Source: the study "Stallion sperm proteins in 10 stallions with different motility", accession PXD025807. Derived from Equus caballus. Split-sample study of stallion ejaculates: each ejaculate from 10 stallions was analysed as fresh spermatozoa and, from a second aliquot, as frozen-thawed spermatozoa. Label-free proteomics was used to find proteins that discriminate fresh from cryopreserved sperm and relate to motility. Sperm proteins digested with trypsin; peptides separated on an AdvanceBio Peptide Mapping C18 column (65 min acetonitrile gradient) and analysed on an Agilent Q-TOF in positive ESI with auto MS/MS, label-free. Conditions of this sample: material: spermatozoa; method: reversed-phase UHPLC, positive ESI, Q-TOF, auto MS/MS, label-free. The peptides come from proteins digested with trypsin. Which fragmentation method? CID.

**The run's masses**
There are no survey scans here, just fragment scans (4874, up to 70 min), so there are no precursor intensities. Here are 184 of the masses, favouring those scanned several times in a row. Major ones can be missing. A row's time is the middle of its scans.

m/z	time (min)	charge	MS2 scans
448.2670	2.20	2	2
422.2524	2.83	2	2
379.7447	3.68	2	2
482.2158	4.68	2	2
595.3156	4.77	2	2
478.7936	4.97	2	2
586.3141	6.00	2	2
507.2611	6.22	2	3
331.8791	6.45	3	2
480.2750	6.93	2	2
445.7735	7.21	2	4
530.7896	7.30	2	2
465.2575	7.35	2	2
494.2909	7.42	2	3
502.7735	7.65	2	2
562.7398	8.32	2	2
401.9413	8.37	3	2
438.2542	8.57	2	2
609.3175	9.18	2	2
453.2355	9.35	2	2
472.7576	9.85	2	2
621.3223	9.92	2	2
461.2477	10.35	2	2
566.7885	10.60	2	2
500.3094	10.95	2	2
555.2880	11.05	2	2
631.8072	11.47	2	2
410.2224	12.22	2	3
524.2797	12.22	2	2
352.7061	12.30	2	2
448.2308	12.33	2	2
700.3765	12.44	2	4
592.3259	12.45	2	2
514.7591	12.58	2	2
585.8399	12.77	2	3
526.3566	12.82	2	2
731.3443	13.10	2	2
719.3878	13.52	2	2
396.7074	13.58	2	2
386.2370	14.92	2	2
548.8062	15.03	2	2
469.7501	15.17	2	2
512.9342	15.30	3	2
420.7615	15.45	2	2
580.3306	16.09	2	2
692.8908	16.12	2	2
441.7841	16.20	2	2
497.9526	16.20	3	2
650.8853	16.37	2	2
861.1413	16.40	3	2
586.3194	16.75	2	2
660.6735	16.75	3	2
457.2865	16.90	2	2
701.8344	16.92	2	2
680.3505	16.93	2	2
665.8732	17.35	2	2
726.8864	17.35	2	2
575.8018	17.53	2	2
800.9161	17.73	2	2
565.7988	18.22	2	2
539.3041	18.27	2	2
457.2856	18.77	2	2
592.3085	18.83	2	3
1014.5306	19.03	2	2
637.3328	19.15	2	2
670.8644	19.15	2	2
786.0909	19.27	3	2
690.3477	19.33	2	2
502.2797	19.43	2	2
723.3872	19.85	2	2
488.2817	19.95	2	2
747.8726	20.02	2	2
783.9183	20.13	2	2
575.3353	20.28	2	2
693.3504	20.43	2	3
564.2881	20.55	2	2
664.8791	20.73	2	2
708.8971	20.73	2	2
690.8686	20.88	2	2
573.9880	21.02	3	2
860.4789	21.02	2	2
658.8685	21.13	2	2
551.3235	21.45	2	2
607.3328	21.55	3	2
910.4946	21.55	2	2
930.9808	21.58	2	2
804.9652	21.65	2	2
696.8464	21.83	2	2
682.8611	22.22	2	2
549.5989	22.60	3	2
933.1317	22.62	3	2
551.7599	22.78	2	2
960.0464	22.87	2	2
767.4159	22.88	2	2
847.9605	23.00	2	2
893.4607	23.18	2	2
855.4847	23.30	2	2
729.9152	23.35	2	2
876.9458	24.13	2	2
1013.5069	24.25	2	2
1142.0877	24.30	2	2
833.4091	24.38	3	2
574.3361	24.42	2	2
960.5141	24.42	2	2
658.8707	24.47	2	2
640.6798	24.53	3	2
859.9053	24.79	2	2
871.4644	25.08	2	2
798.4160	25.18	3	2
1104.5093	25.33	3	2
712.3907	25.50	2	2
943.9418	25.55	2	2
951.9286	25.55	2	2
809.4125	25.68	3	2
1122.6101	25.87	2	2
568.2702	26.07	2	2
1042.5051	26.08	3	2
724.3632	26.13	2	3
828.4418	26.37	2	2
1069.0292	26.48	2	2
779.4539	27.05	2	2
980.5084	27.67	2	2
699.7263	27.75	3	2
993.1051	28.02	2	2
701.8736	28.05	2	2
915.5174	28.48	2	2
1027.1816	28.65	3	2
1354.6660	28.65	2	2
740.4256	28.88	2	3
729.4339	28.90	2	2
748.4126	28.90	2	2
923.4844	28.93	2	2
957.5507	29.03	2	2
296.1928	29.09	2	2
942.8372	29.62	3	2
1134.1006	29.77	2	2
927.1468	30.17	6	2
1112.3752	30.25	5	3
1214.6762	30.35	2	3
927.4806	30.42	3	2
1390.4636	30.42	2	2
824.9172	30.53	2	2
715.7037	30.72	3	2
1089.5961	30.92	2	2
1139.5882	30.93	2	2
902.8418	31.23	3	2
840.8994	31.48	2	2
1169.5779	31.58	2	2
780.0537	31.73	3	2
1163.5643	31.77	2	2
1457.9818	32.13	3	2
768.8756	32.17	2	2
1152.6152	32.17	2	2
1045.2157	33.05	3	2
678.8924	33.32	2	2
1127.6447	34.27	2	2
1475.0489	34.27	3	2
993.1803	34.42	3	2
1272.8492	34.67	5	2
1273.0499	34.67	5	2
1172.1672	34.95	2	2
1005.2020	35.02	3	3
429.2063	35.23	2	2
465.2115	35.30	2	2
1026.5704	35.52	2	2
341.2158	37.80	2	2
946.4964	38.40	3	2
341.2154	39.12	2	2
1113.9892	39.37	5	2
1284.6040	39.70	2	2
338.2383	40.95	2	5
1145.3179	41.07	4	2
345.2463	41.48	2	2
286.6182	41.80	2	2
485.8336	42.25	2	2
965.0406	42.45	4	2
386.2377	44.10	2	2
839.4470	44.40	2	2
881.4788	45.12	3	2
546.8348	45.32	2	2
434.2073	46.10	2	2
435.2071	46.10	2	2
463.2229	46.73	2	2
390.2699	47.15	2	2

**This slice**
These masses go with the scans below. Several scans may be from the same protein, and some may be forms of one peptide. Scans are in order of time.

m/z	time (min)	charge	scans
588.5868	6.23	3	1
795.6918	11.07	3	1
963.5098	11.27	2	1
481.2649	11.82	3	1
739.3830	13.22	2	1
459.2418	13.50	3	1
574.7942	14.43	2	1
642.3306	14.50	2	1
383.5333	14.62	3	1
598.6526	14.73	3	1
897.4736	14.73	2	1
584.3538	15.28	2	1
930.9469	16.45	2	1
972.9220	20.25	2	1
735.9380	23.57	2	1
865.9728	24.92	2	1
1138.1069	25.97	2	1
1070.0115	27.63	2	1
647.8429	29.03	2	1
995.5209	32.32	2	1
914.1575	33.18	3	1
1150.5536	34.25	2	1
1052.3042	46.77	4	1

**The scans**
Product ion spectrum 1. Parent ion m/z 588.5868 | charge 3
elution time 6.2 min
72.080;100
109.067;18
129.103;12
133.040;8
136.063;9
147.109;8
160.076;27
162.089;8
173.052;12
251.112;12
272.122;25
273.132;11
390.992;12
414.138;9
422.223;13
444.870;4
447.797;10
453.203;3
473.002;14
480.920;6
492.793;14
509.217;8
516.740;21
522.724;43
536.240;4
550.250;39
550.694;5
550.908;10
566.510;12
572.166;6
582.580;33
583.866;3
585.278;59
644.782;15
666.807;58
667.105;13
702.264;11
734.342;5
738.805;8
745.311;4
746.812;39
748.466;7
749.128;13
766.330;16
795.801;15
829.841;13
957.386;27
Peaks accounted for: 72.080 (imm. V); 133.040 (imm. C(cam)); 173.052 (b(2)); 272.122 (b(3)); 414.138 (b(4)-H2O); 516.740 (y(8)^2); 536.240 (y(4)); 582.580 (p-H2O^3); 585.278 (internal YHQR); 746.812 (y(11)^2)
First choice: DGVC[+57.0215]YHQRPDETMR 90%
Protein: Transmembrane protein 190 (TMEM190, A0A3Q2HJ43)

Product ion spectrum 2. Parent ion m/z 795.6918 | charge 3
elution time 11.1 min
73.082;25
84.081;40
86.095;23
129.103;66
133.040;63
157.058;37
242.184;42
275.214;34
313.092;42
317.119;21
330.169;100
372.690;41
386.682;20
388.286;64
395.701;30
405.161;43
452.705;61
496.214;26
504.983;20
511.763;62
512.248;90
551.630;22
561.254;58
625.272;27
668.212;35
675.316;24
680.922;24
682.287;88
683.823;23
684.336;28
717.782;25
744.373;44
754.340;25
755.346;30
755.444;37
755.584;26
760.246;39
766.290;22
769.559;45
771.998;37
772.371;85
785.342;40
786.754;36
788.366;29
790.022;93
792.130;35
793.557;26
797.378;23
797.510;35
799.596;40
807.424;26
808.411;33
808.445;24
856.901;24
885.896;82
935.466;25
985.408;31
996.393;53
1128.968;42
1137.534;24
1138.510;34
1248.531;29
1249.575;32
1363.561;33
Peaks accounted for: 84.081 (imm. K-NH3); 86.095 (imm. L/I); 129.103 (y(1)-H2O); 388.286 (y(3)); 395.701 (y(6)-NH3^2); 405.161 (internal C[+57.0215]ML); 511.763 (y(8)^2); 675.316 (y(11)-NH3^2); 682.287 (b(12)^2); 683.823 (y(11)^2); 755.346 (b(7)-NH3); 772.371 (b(7)); 790.022 (p-NH3^3); 807.424 (y(6)); 856.901 (y(14)^2); 935.466 (y(7)); 1137.534 (y(9)); 1248.531 (b(11)); 1363.561 (b(12))
First choice: C[+57.0215]LRGEGVC[+57.0215]STQN[+0.9840]SQQC[+57.0215]MLKK 85%
Protein: Acrosomal vesicle protein 1 (ACRV1, A0A3Q2I040)

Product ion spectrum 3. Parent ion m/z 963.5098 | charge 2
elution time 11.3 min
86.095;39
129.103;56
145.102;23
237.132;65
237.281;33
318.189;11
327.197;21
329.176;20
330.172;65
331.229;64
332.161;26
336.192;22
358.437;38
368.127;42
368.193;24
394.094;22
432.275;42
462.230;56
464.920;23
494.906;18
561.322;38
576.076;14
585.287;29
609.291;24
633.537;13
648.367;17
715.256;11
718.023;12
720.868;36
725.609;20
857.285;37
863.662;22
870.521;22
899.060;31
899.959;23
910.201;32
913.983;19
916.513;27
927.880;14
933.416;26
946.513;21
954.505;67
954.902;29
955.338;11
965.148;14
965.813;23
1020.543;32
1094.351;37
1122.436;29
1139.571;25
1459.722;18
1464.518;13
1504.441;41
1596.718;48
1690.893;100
Peaks accounted for: 86.095 (imm. L/I); 237.132 (b(2)); 318.189 (b(3)-H2O); 327.197 (internal VVQ); 329.176 (internal QSL); 331.229 (y(3)); 432.275 (y(4)); 561.322 (y(5)); 946.513 (y(8)); 954.505 (p-H2O^2); 1690.893 (b(15)-H2O)
First choice: HVVQSLSTQQEKETIAK 90%
Protein: ATP synthase subunit b (ATP5PB, A0A9L0TAR1)

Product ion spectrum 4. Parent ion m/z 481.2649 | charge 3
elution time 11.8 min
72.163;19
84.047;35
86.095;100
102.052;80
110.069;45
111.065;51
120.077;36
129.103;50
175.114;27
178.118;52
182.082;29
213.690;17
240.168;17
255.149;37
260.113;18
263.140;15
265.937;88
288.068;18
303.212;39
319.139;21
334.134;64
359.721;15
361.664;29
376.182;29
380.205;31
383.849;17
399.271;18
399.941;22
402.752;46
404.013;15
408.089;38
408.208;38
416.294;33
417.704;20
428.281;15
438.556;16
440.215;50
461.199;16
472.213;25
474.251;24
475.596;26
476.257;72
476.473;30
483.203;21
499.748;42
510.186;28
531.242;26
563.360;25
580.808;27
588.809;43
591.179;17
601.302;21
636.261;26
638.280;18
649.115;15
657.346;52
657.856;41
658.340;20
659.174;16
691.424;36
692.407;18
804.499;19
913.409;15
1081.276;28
Peaks accounted for: 86.095 (imm. L/I); 110.069 (imm. H); 120.077 (imm. F); 175.114 (y(1)); 303.212 (y(2)); 376.182 (b(6)^2); 380.205 (b(3)); 399.271 (y(3)-NH3); 402.752 (y(6)^2); 416.294 (y(3)); 440.215 (b(7)^2); 475.596 (p-NH3^3); 510.186 (internal HNEE); 563.360 (y(4)); 588.809 (y(9)^2); 638.280 (b(5)); 657.346 (y(10)^2); 691.424 (y(5)); 804.499 (y(6))
First choice: KHNEEIQFLKR 99%
Protein: Axonemal dynein light intermediate polypeptide 1 (DNALI1, F7DKP4)

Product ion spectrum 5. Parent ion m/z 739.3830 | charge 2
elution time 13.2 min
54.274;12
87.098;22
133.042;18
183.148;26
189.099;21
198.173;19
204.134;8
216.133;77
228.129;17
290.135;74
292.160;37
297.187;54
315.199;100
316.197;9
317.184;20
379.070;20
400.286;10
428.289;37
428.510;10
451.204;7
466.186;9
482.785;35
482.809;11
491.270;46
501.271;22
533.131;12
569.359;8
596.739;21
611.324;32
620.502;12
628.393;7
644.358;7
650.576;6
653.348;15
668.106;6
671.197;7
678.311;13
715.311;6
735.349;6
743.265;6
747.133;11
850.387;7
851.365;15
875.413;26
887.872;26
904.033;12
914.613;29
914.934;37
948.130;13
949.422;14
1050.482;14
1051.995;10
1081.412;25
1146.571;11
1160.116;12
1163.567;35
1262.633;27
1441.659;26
Peaks accounted for: 133.042 (imm. C(cam)); 204.134 (y(2)); 216.133 (b(2)); 297.187 (b(3)-H2O); 315.199 (b(3)); 428.289 (b(4)); 451.204 (y(4)); 628.393 (b(6)); 678.311 (y(6)); 735.349 (y(7)); 850.387 (y(8)); 949.422 (y(9)); 1050.482 (y(10)); 1163.567 (y(11)); 1262.633 (y(12))
First choice: SKVITVDGNIC[+57.0215]SGK 99%
Protein: NADH dehydrogenase [ubiquinone] 1 alpha subcomplex subunit 10, mitochondrial (NDUFA10, A0A9L0SF30)

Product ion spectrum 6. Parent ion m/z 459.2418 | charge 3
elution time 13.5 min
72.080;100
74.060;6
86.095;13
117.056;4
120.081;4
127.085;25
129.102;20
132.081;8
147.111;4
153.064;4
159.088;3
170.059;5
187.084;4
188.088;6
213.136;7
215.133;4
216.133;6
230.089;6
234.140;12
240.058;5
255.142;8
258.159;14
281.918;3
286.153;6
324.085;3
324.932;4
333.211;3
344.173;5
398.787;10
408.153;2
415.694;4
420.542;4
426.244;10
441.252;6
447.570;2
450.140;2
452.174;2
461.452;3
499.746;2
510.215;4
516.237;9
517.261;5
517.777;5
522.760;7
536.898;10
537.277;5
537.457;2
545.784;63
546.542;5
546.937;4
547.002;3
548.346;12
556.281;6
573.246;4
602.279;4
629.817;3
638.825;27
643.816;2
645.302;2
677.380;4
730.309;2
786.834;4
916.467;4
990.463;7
Peaks accounted for: 72.080 (imm. V); 74.060 (y(1)^2); 86.095 (imm. L/I); 129.102 (y(1)-H2O); 147.111 (y(1)); 159.088 (imm. W); 216.133 (y(2)-H2O); 234.140 (y(2)); 258.159 (a(2)); 286.153 (b(2)); 333.211 (y(3)); 537.277 (y(10)-NH3^2); 545.784 (y(10)^2); 629.817 (y(11)-H2O^2); 638.825 (y(11)^2)
First choice: VWGKNDETLVSK 90%
Protein: Izumo sperm-oocyte fusion 1 (IZUMO1, A0A3Q2KUM8)

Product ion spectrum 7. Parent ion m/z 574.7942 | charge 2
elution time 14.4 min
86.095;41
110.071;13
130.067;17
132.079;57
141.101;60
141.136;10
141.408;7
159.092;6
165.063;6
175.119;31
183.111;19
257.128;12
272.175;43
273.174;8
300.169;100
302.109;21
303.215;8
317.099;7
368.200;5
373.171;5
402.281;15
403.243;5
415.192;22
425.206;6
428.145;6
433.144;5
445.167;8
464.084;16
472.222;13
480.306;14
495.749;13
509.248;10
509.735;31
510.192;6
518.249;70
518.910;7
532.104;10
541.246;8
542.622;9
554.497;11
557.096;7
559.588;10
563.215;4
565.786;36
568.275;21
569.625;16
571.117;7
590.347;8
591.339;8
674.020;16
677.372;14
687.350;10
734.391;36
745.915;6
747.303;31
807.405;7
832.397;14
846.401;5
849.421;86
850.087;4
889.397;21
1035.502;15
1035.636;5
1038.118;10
Peaks accounted for: 86.095 (imm. L/I); 159.092 (imm. W); 175.119 (y(1)); 272.175 (a(2)); 300.169 (b(2)); 303.215 (y(2)); 402.281 (y(3)); 415.192 (b(3)); 472.222 (b(4)); 509.248 (y(9)-H2O^2); 509.735 (y(9)-NH3^2); 518.249 (y(9)^2); 541.246 (b(5)-H2O); 565.786 (p-H2O^2); 590.347 (y(5)); 677.372 (y(6)); 734.391 (y(7)); 747.303 (b(7)); 832.397 (y(8)-NH3); 849.421 (y(8)); 1035.502 (y(9))
First choice: LWDGSGMVKR 99%
Protein: L-amino-acid oxidase (IL4I1, A0A5F5PJ15)

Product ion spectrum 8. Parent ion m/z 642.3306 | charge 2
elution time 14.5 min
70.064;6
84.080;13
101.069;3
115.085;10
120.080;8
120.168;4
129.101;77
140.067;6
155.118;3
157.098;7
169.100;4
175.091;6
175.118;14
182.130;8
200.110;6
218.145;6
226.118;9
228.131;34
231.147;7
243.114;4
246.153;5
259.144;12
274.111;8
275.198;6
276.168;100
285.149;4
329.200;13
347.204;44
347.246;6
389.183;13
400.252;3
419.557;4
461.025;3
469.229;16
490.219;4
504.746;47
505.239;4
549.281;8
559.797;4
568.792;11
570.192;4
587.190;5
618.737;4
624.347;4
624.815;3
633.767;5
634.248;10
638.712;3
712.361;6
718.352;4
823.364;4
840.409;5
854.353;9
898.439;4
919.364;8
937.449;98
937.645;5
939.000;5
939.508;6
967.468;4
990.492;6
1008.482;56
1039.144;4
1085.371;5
Peaks accounted for: 70.064 (imm. P); 84.080 (imm. K-NH3); 101.069 (imm. Q); 120.080 (imm. F); 175.118 (y(1)); 226.118 (internal PQ); 246.153 (y(2)); 259.144 (b(2)-NH3); 276.168 (b(2)); 329.200 (b(3)-H2O); 347.204 (b(3)); 469.229 (y(8)^2); 504.746 (y(9)^2); 549.281 (y(5)); 559.797 (y(10)-H2O^2); 568.792 (y(10)^2); 718.352 (b(6)-NH3); 823.364 (y(7)-NH3); 840.409 (y(7)); 937.449 (y(8)); 967.468 (b(8)); 990.492 (y(9)-H2O); 1008.482 (y(9))
First choice: FKAPQYTMAAR 99%
Protein: Ciliary microtubule associated protein 1A (CIMAP1A, F7E390)

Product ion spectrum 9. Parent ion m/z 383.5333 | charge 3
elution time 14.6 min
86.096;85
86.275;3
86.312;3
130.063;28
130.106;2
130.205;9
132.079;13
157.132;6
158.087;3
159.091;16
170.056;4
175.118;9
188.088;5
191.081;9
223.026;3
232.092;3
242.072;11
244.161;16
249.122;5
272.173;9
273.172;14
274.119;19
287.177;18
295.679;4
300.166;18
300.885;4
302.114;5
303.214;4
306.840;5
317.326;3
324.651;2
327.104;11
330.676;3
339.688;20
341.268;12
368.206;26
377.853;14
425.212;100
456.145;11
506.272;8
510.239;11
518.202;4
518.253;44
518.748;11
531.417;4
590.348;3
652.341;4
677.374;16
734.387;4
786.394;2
The same neutral mass as scan 7, at another charge and at about the same time. Shared peaks include that scan's b(2), y(1), y(2), y(5), y(6), y(7) and y(9)^2.
Peaks accounted for: 86.096 (imm. L/I); 159.091 (imm. W); 175.118 (y(1)); 272.173 (a(2)); 274.119 (internal WD-CO); 295.679 (y(5)^2); 300.166 (b(2)); 302.114 (internal WD); 303.214 (y(2)); 330.676 (y(6)-NH3^2); 377.853 (p-NH3^3); 425.212 (y(8)^2); 518.253 (y(9)^2); 590.348 (y(5)); 677.374 (y(6)); 734.387 (y(7))
First choice: LWDGSGMVKR 99%
Protein: L-amino-acid oxidase (IL4I1, A0A5F5PJ15)

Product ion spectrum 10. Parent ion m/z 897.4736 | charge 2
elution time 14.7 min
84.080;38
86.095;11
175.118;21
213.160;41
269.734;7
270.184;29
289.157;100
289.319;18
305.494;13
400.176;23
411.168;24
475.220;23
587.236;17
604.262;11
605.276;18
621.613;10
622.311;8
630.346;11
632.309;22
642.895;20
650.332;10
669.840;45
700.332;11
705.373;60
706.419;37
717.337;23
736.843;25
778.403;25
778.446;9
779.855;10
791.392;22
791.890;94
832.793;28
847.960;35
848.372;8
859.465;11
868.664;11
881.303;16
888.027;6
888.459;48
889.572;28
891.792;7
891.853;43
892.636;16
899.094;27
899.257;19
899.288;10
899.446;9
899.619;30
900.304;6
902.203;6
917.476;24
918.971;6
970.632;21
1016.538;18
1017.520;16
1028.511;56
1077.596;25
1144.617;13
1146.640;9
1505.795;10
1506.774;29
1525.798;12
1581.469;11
Peaks accounted for: 84.080 (imm. K-NH3); 86.095 (imm. L/I); 175.118 (y(1)); 213.160 (b(2)); 270.184 (b(3)); 289.157 (y(2)); 475.220 (y(4)); 587.236 (y(5)-NH3); 604.262 (y(5)); 632.309 (b(7)-H2O); 650.332 (b(7)); 700.332 (y(6)-NH3); 705.373 (y(13)^2); 791.392 (y(15)^2); 847.960 (y(16)^2); 859.465 (b(9)-H2O); 888.459 (p-H2O^2); 899.446 (y(8)-H2O); 917.476 (y(8)); 1016.538 (y(9)); 1077.596 (b(11)); 1144.617 (y(10)); 1505.795 (b(15)); 1506.774 (y(14)-H2O)
First choice: VLGDAGHKVTVLEADNR 99%
Protein: L-amino-acid oxidase (IL4I1, A0A5F5PJ15)

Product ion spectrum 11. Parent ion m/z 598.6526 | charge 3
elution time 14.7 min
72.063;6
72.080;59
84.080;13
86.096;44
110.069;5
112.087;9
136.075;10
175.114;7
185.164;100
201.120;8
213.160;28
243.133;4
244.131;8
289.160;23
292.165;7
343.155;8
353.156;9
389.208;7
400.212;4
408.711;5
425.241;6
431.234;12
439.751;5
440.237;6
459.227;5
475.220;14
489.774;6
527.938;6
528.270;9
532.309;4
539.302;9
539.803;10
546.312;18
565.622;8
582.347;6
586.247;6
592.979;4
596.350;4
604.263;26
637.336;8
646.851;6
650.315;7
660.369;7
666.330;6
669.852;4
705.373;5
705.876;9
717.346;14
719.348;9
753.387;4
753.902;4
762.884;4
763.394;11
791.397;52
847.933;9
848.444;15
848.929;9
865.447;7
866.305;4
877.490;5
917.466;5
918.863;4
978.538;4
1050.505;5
The same neutral mass as scan 10, in a different charge state and at about the same time. Recurring here: that scan's b(2), y(1), y(2), y(4), y(5), y(8), y(13)^2 and y(15)^2.
Peaks accounted for: 72.080 (imm. V); 84.080 (imm. K-NH3); 86.096 (imm. L/I); 110.069 (imm. H); 112.087 (imm. R-NH3); 175.114 (y(1)); 185.164 (a(2)); 201.120 (internal VT); 213.160 (b(2)); 243.133 (internal LE); 289.160 (y(2)); 408.711 (y(7)^2); 459.227 (y(8)^2); 475.220 (y(4)); 489.774 (b(10)^2); 539.302 (b(11)^2); 539.803 (b(11)^2+i); 586.247 (y(5)-H2O); 592.979 (p-NH3^3); 604.263 (y(5)); 650.315 (b(7)); 660.369 (b(13)^2); 669.852 (y(12)^2); 705.373 (y(13)^2); 717.346 (y(6)); 753.387 (b(15)^2); 762.884 (y(14)^2); 791.397 (y(15)^2); 847.933 (y(16)^2); 877.490 (b(9)); 917.466 (y(8)); 978.538 (b(10))
First choice: VLGDAGHKVTVLEADNR 99%
Protein: L-amino-acid oxidase (IL4I1, A0A5F5PJ15)

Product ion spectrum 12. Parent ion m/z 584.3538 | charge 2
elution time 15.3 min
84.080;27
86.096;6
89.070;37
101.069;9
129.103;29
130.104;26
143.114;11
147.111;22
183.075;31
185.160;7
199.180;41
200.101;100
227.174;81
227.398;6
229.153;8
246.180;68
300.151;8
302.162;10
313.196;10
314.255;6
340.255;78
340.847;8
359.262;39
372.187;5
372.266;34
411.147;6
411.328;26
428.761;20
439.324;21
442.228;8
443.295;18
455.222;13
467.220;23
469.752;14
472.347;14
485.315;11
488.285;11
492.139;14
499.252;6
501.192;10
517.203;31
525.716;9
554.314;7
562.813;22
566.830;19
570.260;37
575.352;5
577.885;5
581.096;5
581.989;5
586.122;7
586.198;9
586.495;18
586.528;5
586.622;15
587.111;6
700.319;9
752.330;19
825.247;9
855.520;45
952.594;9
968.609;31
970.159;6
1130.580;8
Peaks accounted for: 84.080 (imm. K-NH3); 86.096 (imm. L/I); 101.069 (imm. Q); 129.103 (y(1)-H2O); 147.111 (y(1)); 183.075 (b(2)-NH3); 200.101 (b(2)); 300.151 (internal LEG); 372.266 (y(3)); 442.228 (b(4)); 443.295 (y(4)); 499.252 (b(5)); 575.352 (p-H2O^2); 855.520 (y(8)); 968.609 (y(9))
First choice: AQLEGIIAPKK 99%
Protein: Axonemal dynein light intermediate polypeptide 1 (DNALI1, F7DKP4)

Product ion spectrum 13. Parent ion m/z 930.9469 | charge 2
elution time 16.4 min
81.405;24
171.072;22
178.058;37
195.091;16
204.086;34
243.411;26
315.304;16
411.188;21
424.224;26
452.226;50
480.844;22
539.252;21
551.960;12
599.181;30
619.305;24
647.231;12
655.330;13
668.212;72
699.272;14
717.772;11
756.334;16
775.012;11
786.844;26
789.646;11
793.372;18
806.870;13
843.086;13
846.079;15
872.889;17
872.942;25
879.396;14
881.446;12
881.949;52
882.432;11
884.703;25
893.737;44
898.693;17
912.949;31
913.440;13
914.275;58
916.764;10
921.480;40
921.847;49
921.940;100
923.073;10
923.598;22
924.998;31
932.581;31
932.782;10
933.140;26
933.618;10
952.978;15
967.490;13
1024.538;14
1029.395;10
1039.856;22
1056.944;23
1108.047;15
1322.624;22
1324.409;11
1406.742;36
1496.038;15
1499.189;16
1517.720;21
Peaks accounted for: 452.226 (b(4)); 539.252 (b(5)); 793.372 (y(14)-H2O^2); 921.940 (p-H2O^2); 967.490 (y(8)); 1322.624 (y(11))
First choice: EKGHSPEEIYQMGLSR 60%
Protein: L-amino-acid oxidase (IL4I1, A0A5F5PJ15), if the peptide is right

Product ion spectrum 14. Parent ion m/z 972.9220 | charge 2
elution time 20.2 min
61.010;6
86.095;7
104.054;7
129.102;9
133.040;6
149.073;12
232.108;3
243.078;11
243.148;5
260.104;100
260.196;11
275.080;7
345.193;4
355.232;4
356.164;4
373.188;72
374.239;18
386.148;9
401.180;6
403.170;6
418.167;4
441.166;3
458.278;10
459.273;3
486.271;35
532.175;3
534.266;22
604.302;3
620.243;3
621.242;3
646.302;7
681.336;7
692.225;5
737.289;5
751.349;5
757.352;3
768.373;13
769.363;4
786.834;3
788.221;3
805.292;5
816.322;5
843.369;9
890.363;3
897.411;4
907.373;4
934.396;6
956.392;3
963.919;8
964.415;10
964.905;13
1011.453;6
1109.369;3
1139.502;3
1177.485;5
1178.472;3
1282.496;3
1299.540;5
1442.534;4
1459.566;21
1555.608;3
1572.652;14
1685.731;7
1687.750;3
Peaks accounted for: 86.095 (imm. L/I); 104.054 (imm. M); 232.108 (a(2)); 243.078 (b(2)-NH3); 260.104 (b(2)); 260.196 (y(2)); 275.080 (internal C[+57.0215]N); 345.193 (a(3)); 355.232 (internal QII); 356.164 (b(3)-NH3); 373.188 (b(3)); 374.239 (y(3)); 403.170 (internal C[+57.0215]NK); 458.278 (a(4)); 486.271 (b(4)); 532.175 (internal C[+57.0215]QNE); 534.266 (y(4)); 646.302 (b(5)); 681.336 (y(5)); 751.349 (y(6)-NH3); 768.373 (y(6)); 786.834 (y(12)^2); 843.369 (y(13)^2); 897.411 (y(7)); 907.373 (b(14)^2); 934.396 (b(7)); 963.919 (p-H2O^2); 964.415 (p-NH3^2); 1011.453 (y(8)); 1139.502 (y(9)); 1177.485 (b(9)); 1282.496 (y(10)-NH3); 1299.540 (y(10)); 1442.534 (y(11)-NH3); 1459.566 (y(11)); 1555.608 (y(12)-NH3); 1572.652 (y(12)); 1685.731 (y(13))
First choice: MQIIC[+57.0215]C[+57.0215]QNESFC[+57.0215]NKI 99%
Protein: Acrosomal vesicle protein 1 (ACRV1, A0A3Q2I040)

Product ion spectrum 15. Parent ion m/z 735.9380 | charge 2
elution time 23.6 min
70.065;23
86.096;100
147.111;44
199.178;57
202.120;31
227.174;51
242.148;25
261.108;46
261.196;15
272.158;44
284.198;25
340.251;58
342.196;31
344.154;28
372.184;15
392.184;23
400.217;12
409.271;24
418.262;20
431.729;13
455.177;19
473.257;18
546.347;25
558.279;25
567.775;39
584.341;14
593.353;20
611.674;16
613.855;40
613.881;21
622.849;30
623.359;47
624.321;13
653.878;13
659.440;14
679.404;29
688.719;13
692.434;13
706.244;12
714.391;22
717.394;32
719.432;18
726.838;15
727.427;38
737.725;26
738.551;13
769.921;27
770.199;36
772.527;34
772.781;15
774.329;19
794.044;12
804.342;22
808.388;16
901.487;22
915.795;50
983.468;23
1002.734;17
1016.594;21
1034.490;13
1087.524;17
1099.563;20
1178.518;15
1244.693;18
Peaks accounted for: 86.096 (imm. L/I); 147.111 (y(1)); 199.178 (a(2)); 227.174 (b(2)); 272.158 (internal GTI); 340.251 (b(3)); 418.262 (y(4)); 546.347 (y(5)); 613.855 (y(11)-H2O^2); 622.849 (y(11)^2); 653.878 (b(12)-H2O^2); 659.440 (y(6)); 679.404 (y(12)^2); 727.427 (p-NH3^2); 772.527 (y(7)); 1016.594 (y(9)); 1244.693 (y(11))
First choice: LLLDEDLIKGTIK 99%
Protein: Outer dynein arm-docking complex subunit 4 (CNP, F6T4B2)

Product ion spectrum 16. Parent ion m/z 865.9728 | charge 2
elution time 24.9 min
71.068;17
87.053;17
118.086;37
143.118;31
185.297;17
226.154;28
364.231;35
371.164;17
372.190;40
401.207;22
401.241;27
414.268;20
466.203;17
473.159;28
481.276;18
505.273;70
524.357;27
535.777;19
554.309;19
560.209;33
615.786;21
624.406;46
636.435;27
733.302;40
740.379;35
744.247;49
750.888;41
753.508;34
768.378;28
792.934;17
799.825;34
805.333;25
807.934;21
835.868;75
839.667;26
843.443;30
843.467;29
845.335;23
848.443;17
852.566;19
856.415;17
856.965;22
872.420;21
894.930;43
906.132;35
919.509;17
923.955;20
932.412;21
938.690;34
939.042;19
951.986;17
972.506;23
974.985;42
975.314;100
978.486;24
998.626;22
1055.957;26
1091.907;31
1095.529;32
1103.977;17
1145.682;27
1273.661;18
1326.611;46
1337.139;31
Peaks accounted for: 87.053 (imm. N); 414.268 (y(4)); 473.159 (b(4)); 624.406 (y(6)); 733.302 (b(6)); 792.934 (b(14)^2); 856.965 (p-H2O^2); 998.626 (y(9)); 1145.682 (y(10))
First choice: ENDNLFFVKPIPLGK 90%
Protein: DnaJ homolog subfamily B member 13 (DNAJB13, F7ADS6)

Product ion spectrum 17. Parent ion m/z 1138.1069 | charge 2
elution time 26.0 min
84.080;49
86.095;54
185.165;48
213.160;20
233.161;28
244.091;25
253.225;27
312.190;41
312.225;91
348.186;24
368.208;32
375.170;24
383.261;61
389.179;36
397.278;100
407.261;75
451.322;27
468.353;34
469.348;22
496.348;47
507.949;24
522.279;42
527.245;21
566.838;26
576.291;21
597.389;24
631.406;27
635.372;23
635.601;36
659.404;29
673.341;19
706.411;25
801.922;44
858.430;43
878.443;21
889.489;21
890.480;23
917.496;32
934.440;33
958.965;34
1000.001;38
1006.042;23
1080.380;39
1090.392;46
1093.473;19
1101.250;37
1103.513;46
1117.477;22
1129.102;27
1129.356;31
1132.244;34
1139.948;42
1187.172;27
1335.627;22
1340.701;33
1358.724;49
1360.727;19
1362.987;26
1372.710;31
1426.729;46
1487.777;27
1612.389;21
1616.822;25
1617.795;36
Peaks accounted for: 84.080 (imm. K-NH3); 86.095 (imm. L/I); 890.480 (b(17)^2); 1340.701 (b(13)-H2O); 1358.724 (b(13)); 1487.777 (y(14))
First choice: KILC[+57.0215]SSPELTSAANPPLFAEK via the M+2 peak 45% or DSMILLGSVERSELQSLLQR via the M+1 peak 10%
More than one sequence is compatible with the scan.
Protein: Sperm equatorial segment protein 1 (SPESP1, A0A9L0RL64), if the peptide is right

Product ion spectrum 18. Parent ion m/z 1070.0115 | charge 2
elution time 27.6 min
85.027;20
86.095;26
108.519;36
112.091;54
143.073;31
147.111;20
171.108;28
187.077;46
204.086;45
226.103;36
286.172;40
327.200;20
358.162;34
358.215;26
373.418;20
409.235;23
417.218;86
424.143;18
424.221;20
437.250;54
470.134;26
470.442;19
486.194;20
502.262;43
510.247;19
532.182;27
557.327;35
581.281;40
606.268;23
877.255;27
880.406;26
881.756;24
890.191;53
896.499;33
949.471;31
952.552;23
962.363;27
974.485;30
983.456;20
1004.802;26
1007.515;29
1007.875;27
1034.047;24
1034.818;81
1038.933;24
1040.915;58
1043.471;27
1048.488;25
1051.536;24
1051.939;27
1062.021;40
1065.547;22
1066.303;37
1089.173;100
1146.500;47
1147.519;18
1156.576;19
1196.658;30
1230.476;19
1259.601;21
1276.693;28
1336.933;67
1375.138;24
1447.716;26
Peaks accounted for: 86.095 (imm. L/I); 417.218 (b(4)); 510.247 (y(4)); 581.281 (y(5)); 880.406 (b(8)); 983.456 (y(9)); 1146.500 (y(10)); 1156.576 (b(10)); 1259.601 (y(11))
First choice: MTIAAYQTLYESSVAFGMR 90%
Protein: Axonemal dynein light intermediate polypeptide 1 (DNALI1, F7DKP4)

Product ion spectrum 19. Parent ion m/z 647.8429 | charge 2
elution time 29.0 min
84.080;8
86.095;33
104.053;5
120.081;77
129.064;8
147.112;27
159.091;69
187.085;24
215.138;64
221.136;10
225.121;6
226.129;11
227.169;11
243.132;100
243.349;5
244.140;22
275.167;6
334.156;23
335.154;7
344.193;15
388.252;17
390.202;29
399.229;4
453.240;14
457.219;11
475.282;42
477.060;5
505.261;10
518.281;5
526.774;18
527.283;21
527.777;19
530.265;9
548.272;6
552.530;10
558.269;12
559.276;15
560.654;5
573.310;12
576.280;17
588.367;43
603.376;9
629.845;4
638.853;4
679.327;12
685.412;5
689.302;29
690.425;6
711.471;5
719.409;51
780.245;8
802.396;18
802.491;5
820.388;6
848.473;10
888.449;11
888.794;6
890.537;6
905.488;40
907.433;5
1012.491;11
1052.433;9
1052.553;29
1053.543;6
Peaks accounted for: 84.080 (imm. K-NH3); 86.095 (imm. L/I); 104.053 (imm. M); 120.081 (imm. F); 147.112 (y(1)); 159.091 (imm. W); 215.138 (a(2)); 225.121 (b(2)-H2O); 243.132 (b(2)); 275.167 (y(2)); 388.252 (y(3)); 390.202 (b(3)); 453.240 (y(7)^2); 475.282 (y(4)); 526.774 (y(8)^2); 558.269 (b(4)-H2O); 576.280 (b(4)); 588.367 (y(5)); 689.302 (b(5)-H2O); 719.409 (y(6)); 802.396 (b(6)-H2O); 820.388 (b(6)); 888.449 (y(7)-NH3); 905.488 (y(7)); 907.433 (b(7)); 1052.553 (y(8))
First choice: ELFWMLSLQK 99%
Protein: Izumo sperm-oocyte fusion 1 (IZUMO1, A0A3Q2KUM8)

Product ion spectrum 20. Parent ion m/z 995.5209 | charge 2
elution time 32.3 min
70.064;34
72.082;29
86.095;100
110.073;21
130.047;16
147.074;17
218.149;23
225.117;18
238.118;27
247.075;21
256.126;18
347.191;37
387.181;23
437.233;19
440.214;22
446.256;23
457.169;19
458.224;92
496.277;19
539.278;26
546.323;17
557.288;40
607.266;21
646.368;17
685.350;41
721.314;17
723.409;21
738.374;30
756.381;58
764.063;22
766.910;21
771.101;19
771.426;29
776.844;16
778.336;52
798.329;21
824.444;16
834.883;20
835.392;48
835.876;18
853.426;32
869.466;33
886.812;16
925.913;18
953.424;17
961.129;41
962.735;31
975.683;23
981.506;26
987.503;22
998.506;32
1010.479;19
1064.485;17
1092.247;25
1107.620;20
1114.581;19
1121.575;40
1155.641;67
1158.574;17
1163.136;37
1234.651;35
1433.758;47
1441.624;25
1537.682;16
Peaks accounted for: 72.082 (imm. V); 86.095 (imm. L/I); 218.149 (y(2)); 347.191 (y(3)); 387.181 (b(4)); 440.214 (b(5)-H2O); 446.256 (y(4)); 458.224 (b(5)); 539.278 (b(6)-H2O); 557.288 (b(6)); 646.368 (y(6)); 685.350 (b(7)); 738.374 (b(8)-H2O); 756.381 (b(8)); 766.910 (y(14)^2); 869.466 (b(9)); 998.506 (b(10)); 1121.575 (y(10)); 1234.651 (y(11)); 1433.758 (y(13))
First choice: SGELAVQALEQFATVVEAK 99%
Protein: Very long-chain specific acyl-CoA dehydrogenase, mitochondrial (ACADVL, A0A3Q2H2J1)

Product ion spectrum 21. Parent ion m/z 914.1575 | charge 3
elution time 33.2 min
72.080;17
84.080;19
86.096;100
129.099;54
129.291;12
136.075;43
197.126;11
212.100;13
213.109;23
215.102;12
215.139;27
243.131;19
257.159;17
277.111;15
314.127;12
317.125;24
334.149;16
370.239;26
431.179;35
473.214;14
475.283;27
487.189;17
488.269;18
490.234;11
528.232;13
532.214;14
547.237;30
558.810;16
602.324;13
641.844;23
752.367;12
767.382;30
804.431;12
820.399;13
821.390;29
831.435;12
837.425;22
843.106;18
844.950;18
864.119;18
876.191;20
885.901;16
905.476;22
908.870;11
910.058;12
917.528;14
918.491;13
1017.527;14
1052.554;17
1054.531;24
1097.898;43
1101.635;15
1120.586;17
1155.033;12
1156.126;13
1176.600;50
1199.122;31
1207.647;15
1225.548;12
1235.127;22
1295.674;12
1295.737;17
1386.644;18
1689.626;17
Against scan 19, the neutral mass is about 1445.78 Da heavier. The peaks in common include scan 19's y(4), y(7) and y(8).
Peaks accounted for: 72.080 (imm. V); 84.080 (imm. K-NH3); 86.096 (imm. L/I); 197.126 (b(2)-H2O); 215.139 (b(2)); 257.159 (y(2)-H2O); 370.239 (y(3)-H2O); 475.283 (y(4)); 528.232 (b(5)-H2O); 844.950 (b(15)^2); 905.476 (y(7)); 918.491 (b(16)^2); 1052.554 (y(8)); 1054.531 (b(10)-H2O); 1199.122 (y(20)^2)
First choice: ITESDVKGELFVKELFWMLSLQK 60%
Protein: Izumo sperm-oocyte fusion 1 (IZUMO1, A0A3Q2KUM8), if the peptide is right

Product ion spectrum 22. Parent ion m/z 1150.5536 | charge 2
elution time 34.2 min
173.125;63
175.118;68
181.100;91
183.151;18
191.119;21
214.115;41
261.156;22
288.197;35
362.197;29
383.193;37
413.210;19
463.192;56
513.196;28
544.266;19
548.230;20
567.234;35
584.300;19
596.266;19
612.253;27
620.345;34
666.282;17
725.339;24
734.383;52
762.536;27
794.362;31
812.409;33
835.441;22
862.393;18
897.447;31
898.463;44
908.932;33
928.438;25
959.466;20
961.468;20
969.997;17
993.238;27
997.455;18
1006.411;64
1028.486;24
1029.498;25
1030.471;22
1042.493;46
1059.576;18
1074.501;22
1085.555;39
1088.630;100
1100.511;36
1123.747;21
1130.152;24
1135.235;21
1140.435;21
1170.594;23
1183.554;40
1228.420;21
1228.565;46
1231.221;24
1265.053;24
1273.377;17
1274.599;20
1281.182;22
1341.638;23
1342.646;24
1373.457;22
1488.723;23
Peaks accounted for: 173.125 (a(2)); 175.118 (y(1)); 288.197 (y(2)); 463.192 (internal YNQG); 513.196 (internal YSDF); 548.230 (b(5)-H2O); 620.345 (y(5)); 734.383 (y(6)); 794.362 (b(7)-H2O); 897.447 (y(7)); 959.466 (b(8)); 1028.486 (y(8)); 1029.498 (y(8)+i); 1183.554 (b(10)-H2O); 1228.565 (y(10)); 1341.638 (y(11)); 1342.646 (y(11)+i); 1488.723 (y(12))
First choice: SIYSDFVFLEAMYNQGFIR 90%
Protein: NADH dehydrogenase [ubiquinone] 1 alpha subcomplex subunit 10, mitochondrial (NDUFA10, A0A9L0SF30)

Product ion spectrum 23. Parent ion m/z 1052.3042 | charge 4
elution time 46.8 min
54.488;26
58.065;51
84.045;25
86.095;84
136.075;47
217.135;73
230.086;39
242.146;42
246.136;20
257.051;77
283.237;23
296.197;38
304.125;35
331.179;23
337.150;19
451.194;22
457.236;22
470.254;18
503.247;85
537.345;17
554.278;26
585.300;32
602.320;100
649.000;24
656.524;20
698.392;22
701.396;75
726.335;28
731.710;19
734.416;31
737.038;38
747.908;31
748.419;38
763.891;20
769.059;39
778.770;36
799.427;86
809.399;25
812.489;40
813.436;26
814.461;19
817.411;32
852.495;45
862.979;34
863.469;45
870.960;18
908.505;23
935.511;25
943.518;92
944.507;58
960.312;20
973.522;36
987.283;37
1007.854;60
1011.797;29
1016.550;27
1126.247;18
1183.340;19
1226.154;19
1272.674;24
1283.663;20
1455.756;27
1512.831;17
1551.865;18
Peaks accounted for: 84.045 (imm. E-H2O); 86.095 (imm. L/I); 136.075 (imm. Y); 217.135 (a(2)); 457.236 (internal LQTN); 585.300 (y(5)-NH3); 602.320 (y(5)); 701.396 (y(6)); 747.908 (y(13)-H2O^2); 748.419 (y(13)-NH3^2); 935.511 (b(16)^2); 943.518 (y(8)); 1226.154 (y(21)-NH3^2); 1283.663 (b(22)^2); 1512.831 (y(13))
First choice: MIPPFTSIFLHEILVMVYGYTIQLQTNLELVVNNQK 60%
Protein: Zonadhesin (ZAN, A0A9L0S0J2), if the peptide is right

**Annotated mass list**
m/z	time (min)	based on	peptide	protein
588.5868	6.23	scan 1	DGVC[+57.0215]YHQRPDETMR	TMEM190
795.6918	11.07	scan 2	C[+57.0215]LRGEGVC[+57.0215]STQN[+0.9840]SQQC[+57.0215]MLKK	ACRV1
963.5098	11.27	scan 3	HVVQSLSTQQEKETIAK	ATP5PB
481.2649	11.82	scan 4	KHNEEIQFLKR	DNALI1
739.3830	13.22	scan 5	SKVITVDGNIC[+57.0215]SGK	NDUFA10
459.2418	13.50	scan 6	VWGKNDETLVSK	IZUMO1
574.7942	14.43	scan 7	LWDGSGMVKR	IL4I1
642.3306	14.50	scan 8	FKAPQYTMAAR	CIMAP1A
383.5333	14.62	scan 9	LWDGSGMVKR	IL4I1
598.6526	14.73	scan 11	VLGDAGHKVTVLEADNR	IL4I1
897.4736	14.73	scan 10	VLGDAGHKVTVLEADNR	IL4I1
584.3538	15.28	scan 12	AQLEGIIAPKK	DNALI1
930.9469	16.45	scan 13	EKGHSPEEIYQMGLSR (uncertain)	IL4I1, if the peptide is right
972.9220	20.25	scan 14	MQIIC[+57.0215]C[+57.0215]QNESFC[+57.0215]NKI	ACRV1
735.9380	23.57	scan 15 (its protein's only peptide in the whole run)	LLLDEDLIKGTIK	CNP (rests on one peptide)
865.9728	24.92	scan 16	ENDNLFFVKPIPLGK	DNAJB13
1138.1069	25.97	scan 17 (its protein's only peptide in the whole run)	KILC[+57.0215]SSPELTSAANPPLFAEK via the M+2 peak (only a guess)	SPESP1, if the peptide is right (rests on one peptide)
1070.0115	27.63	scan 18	MTIAAYQTLYESSVAFGMR	DNALI1
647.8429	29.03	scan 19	ELFWMLSLQK	IZUMO1
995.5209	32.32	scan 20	SGELAVQALEQFATVVEAK	ACADVL
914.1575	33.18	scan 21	ITESDVKGELFVKELFWMLSLQK (uncertain)	IZUMO1, if the peptide is right
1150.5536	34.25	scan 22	SIYSDFVFLEAMYNQGFIR	NDUFA10
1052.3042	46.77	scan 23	MIPPFTSIFLHEILVMVYGYTIQLQTNLELVVNNQK (uncertain)	ZAN, if the peptide is right

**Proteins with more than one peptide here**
- Scans 2 and 14: 2 peptides of Acrosomal vesicle protein 1 (ACRV1, A0A3Q2I040). These scans cover residues 130-149 and 179-193 of its 193 residues.
- Scans 4, 12 and 18: 3 peptides of Axonemal dynein light intermediate polypeptide 1 (DNALI1, F7DKP4). These scans cover residues 158-176, 230-240 and 247-257 of its 257 residues.
- Scans 5 and 22: 2 peptides of NADH dehydrogenase [ubiquinone] 1 alpha subcomplex subunit 10, mitochondrial (NDUFA10, A0A9L0SF30). These scans cover residues 57-70 and 162-180 of its 382 residues.
- Scans 6 and 19: 2 peptides of Izumo sperm-oocyte fusion 1 (IZUMO1, A0A3Q2KUM8). These scans cover residues 110-119 and 201-212 of its 358 residues. Scan 21 may belong here too.
- Scans 7, 9, 10 and 11: 2 peptides of L-amino-acid oxidase (IL4I1, A0A5F5PJ15). These scans cover residues 99-115 and 456-465 of its 581 residues. Scan 13 may belong here too.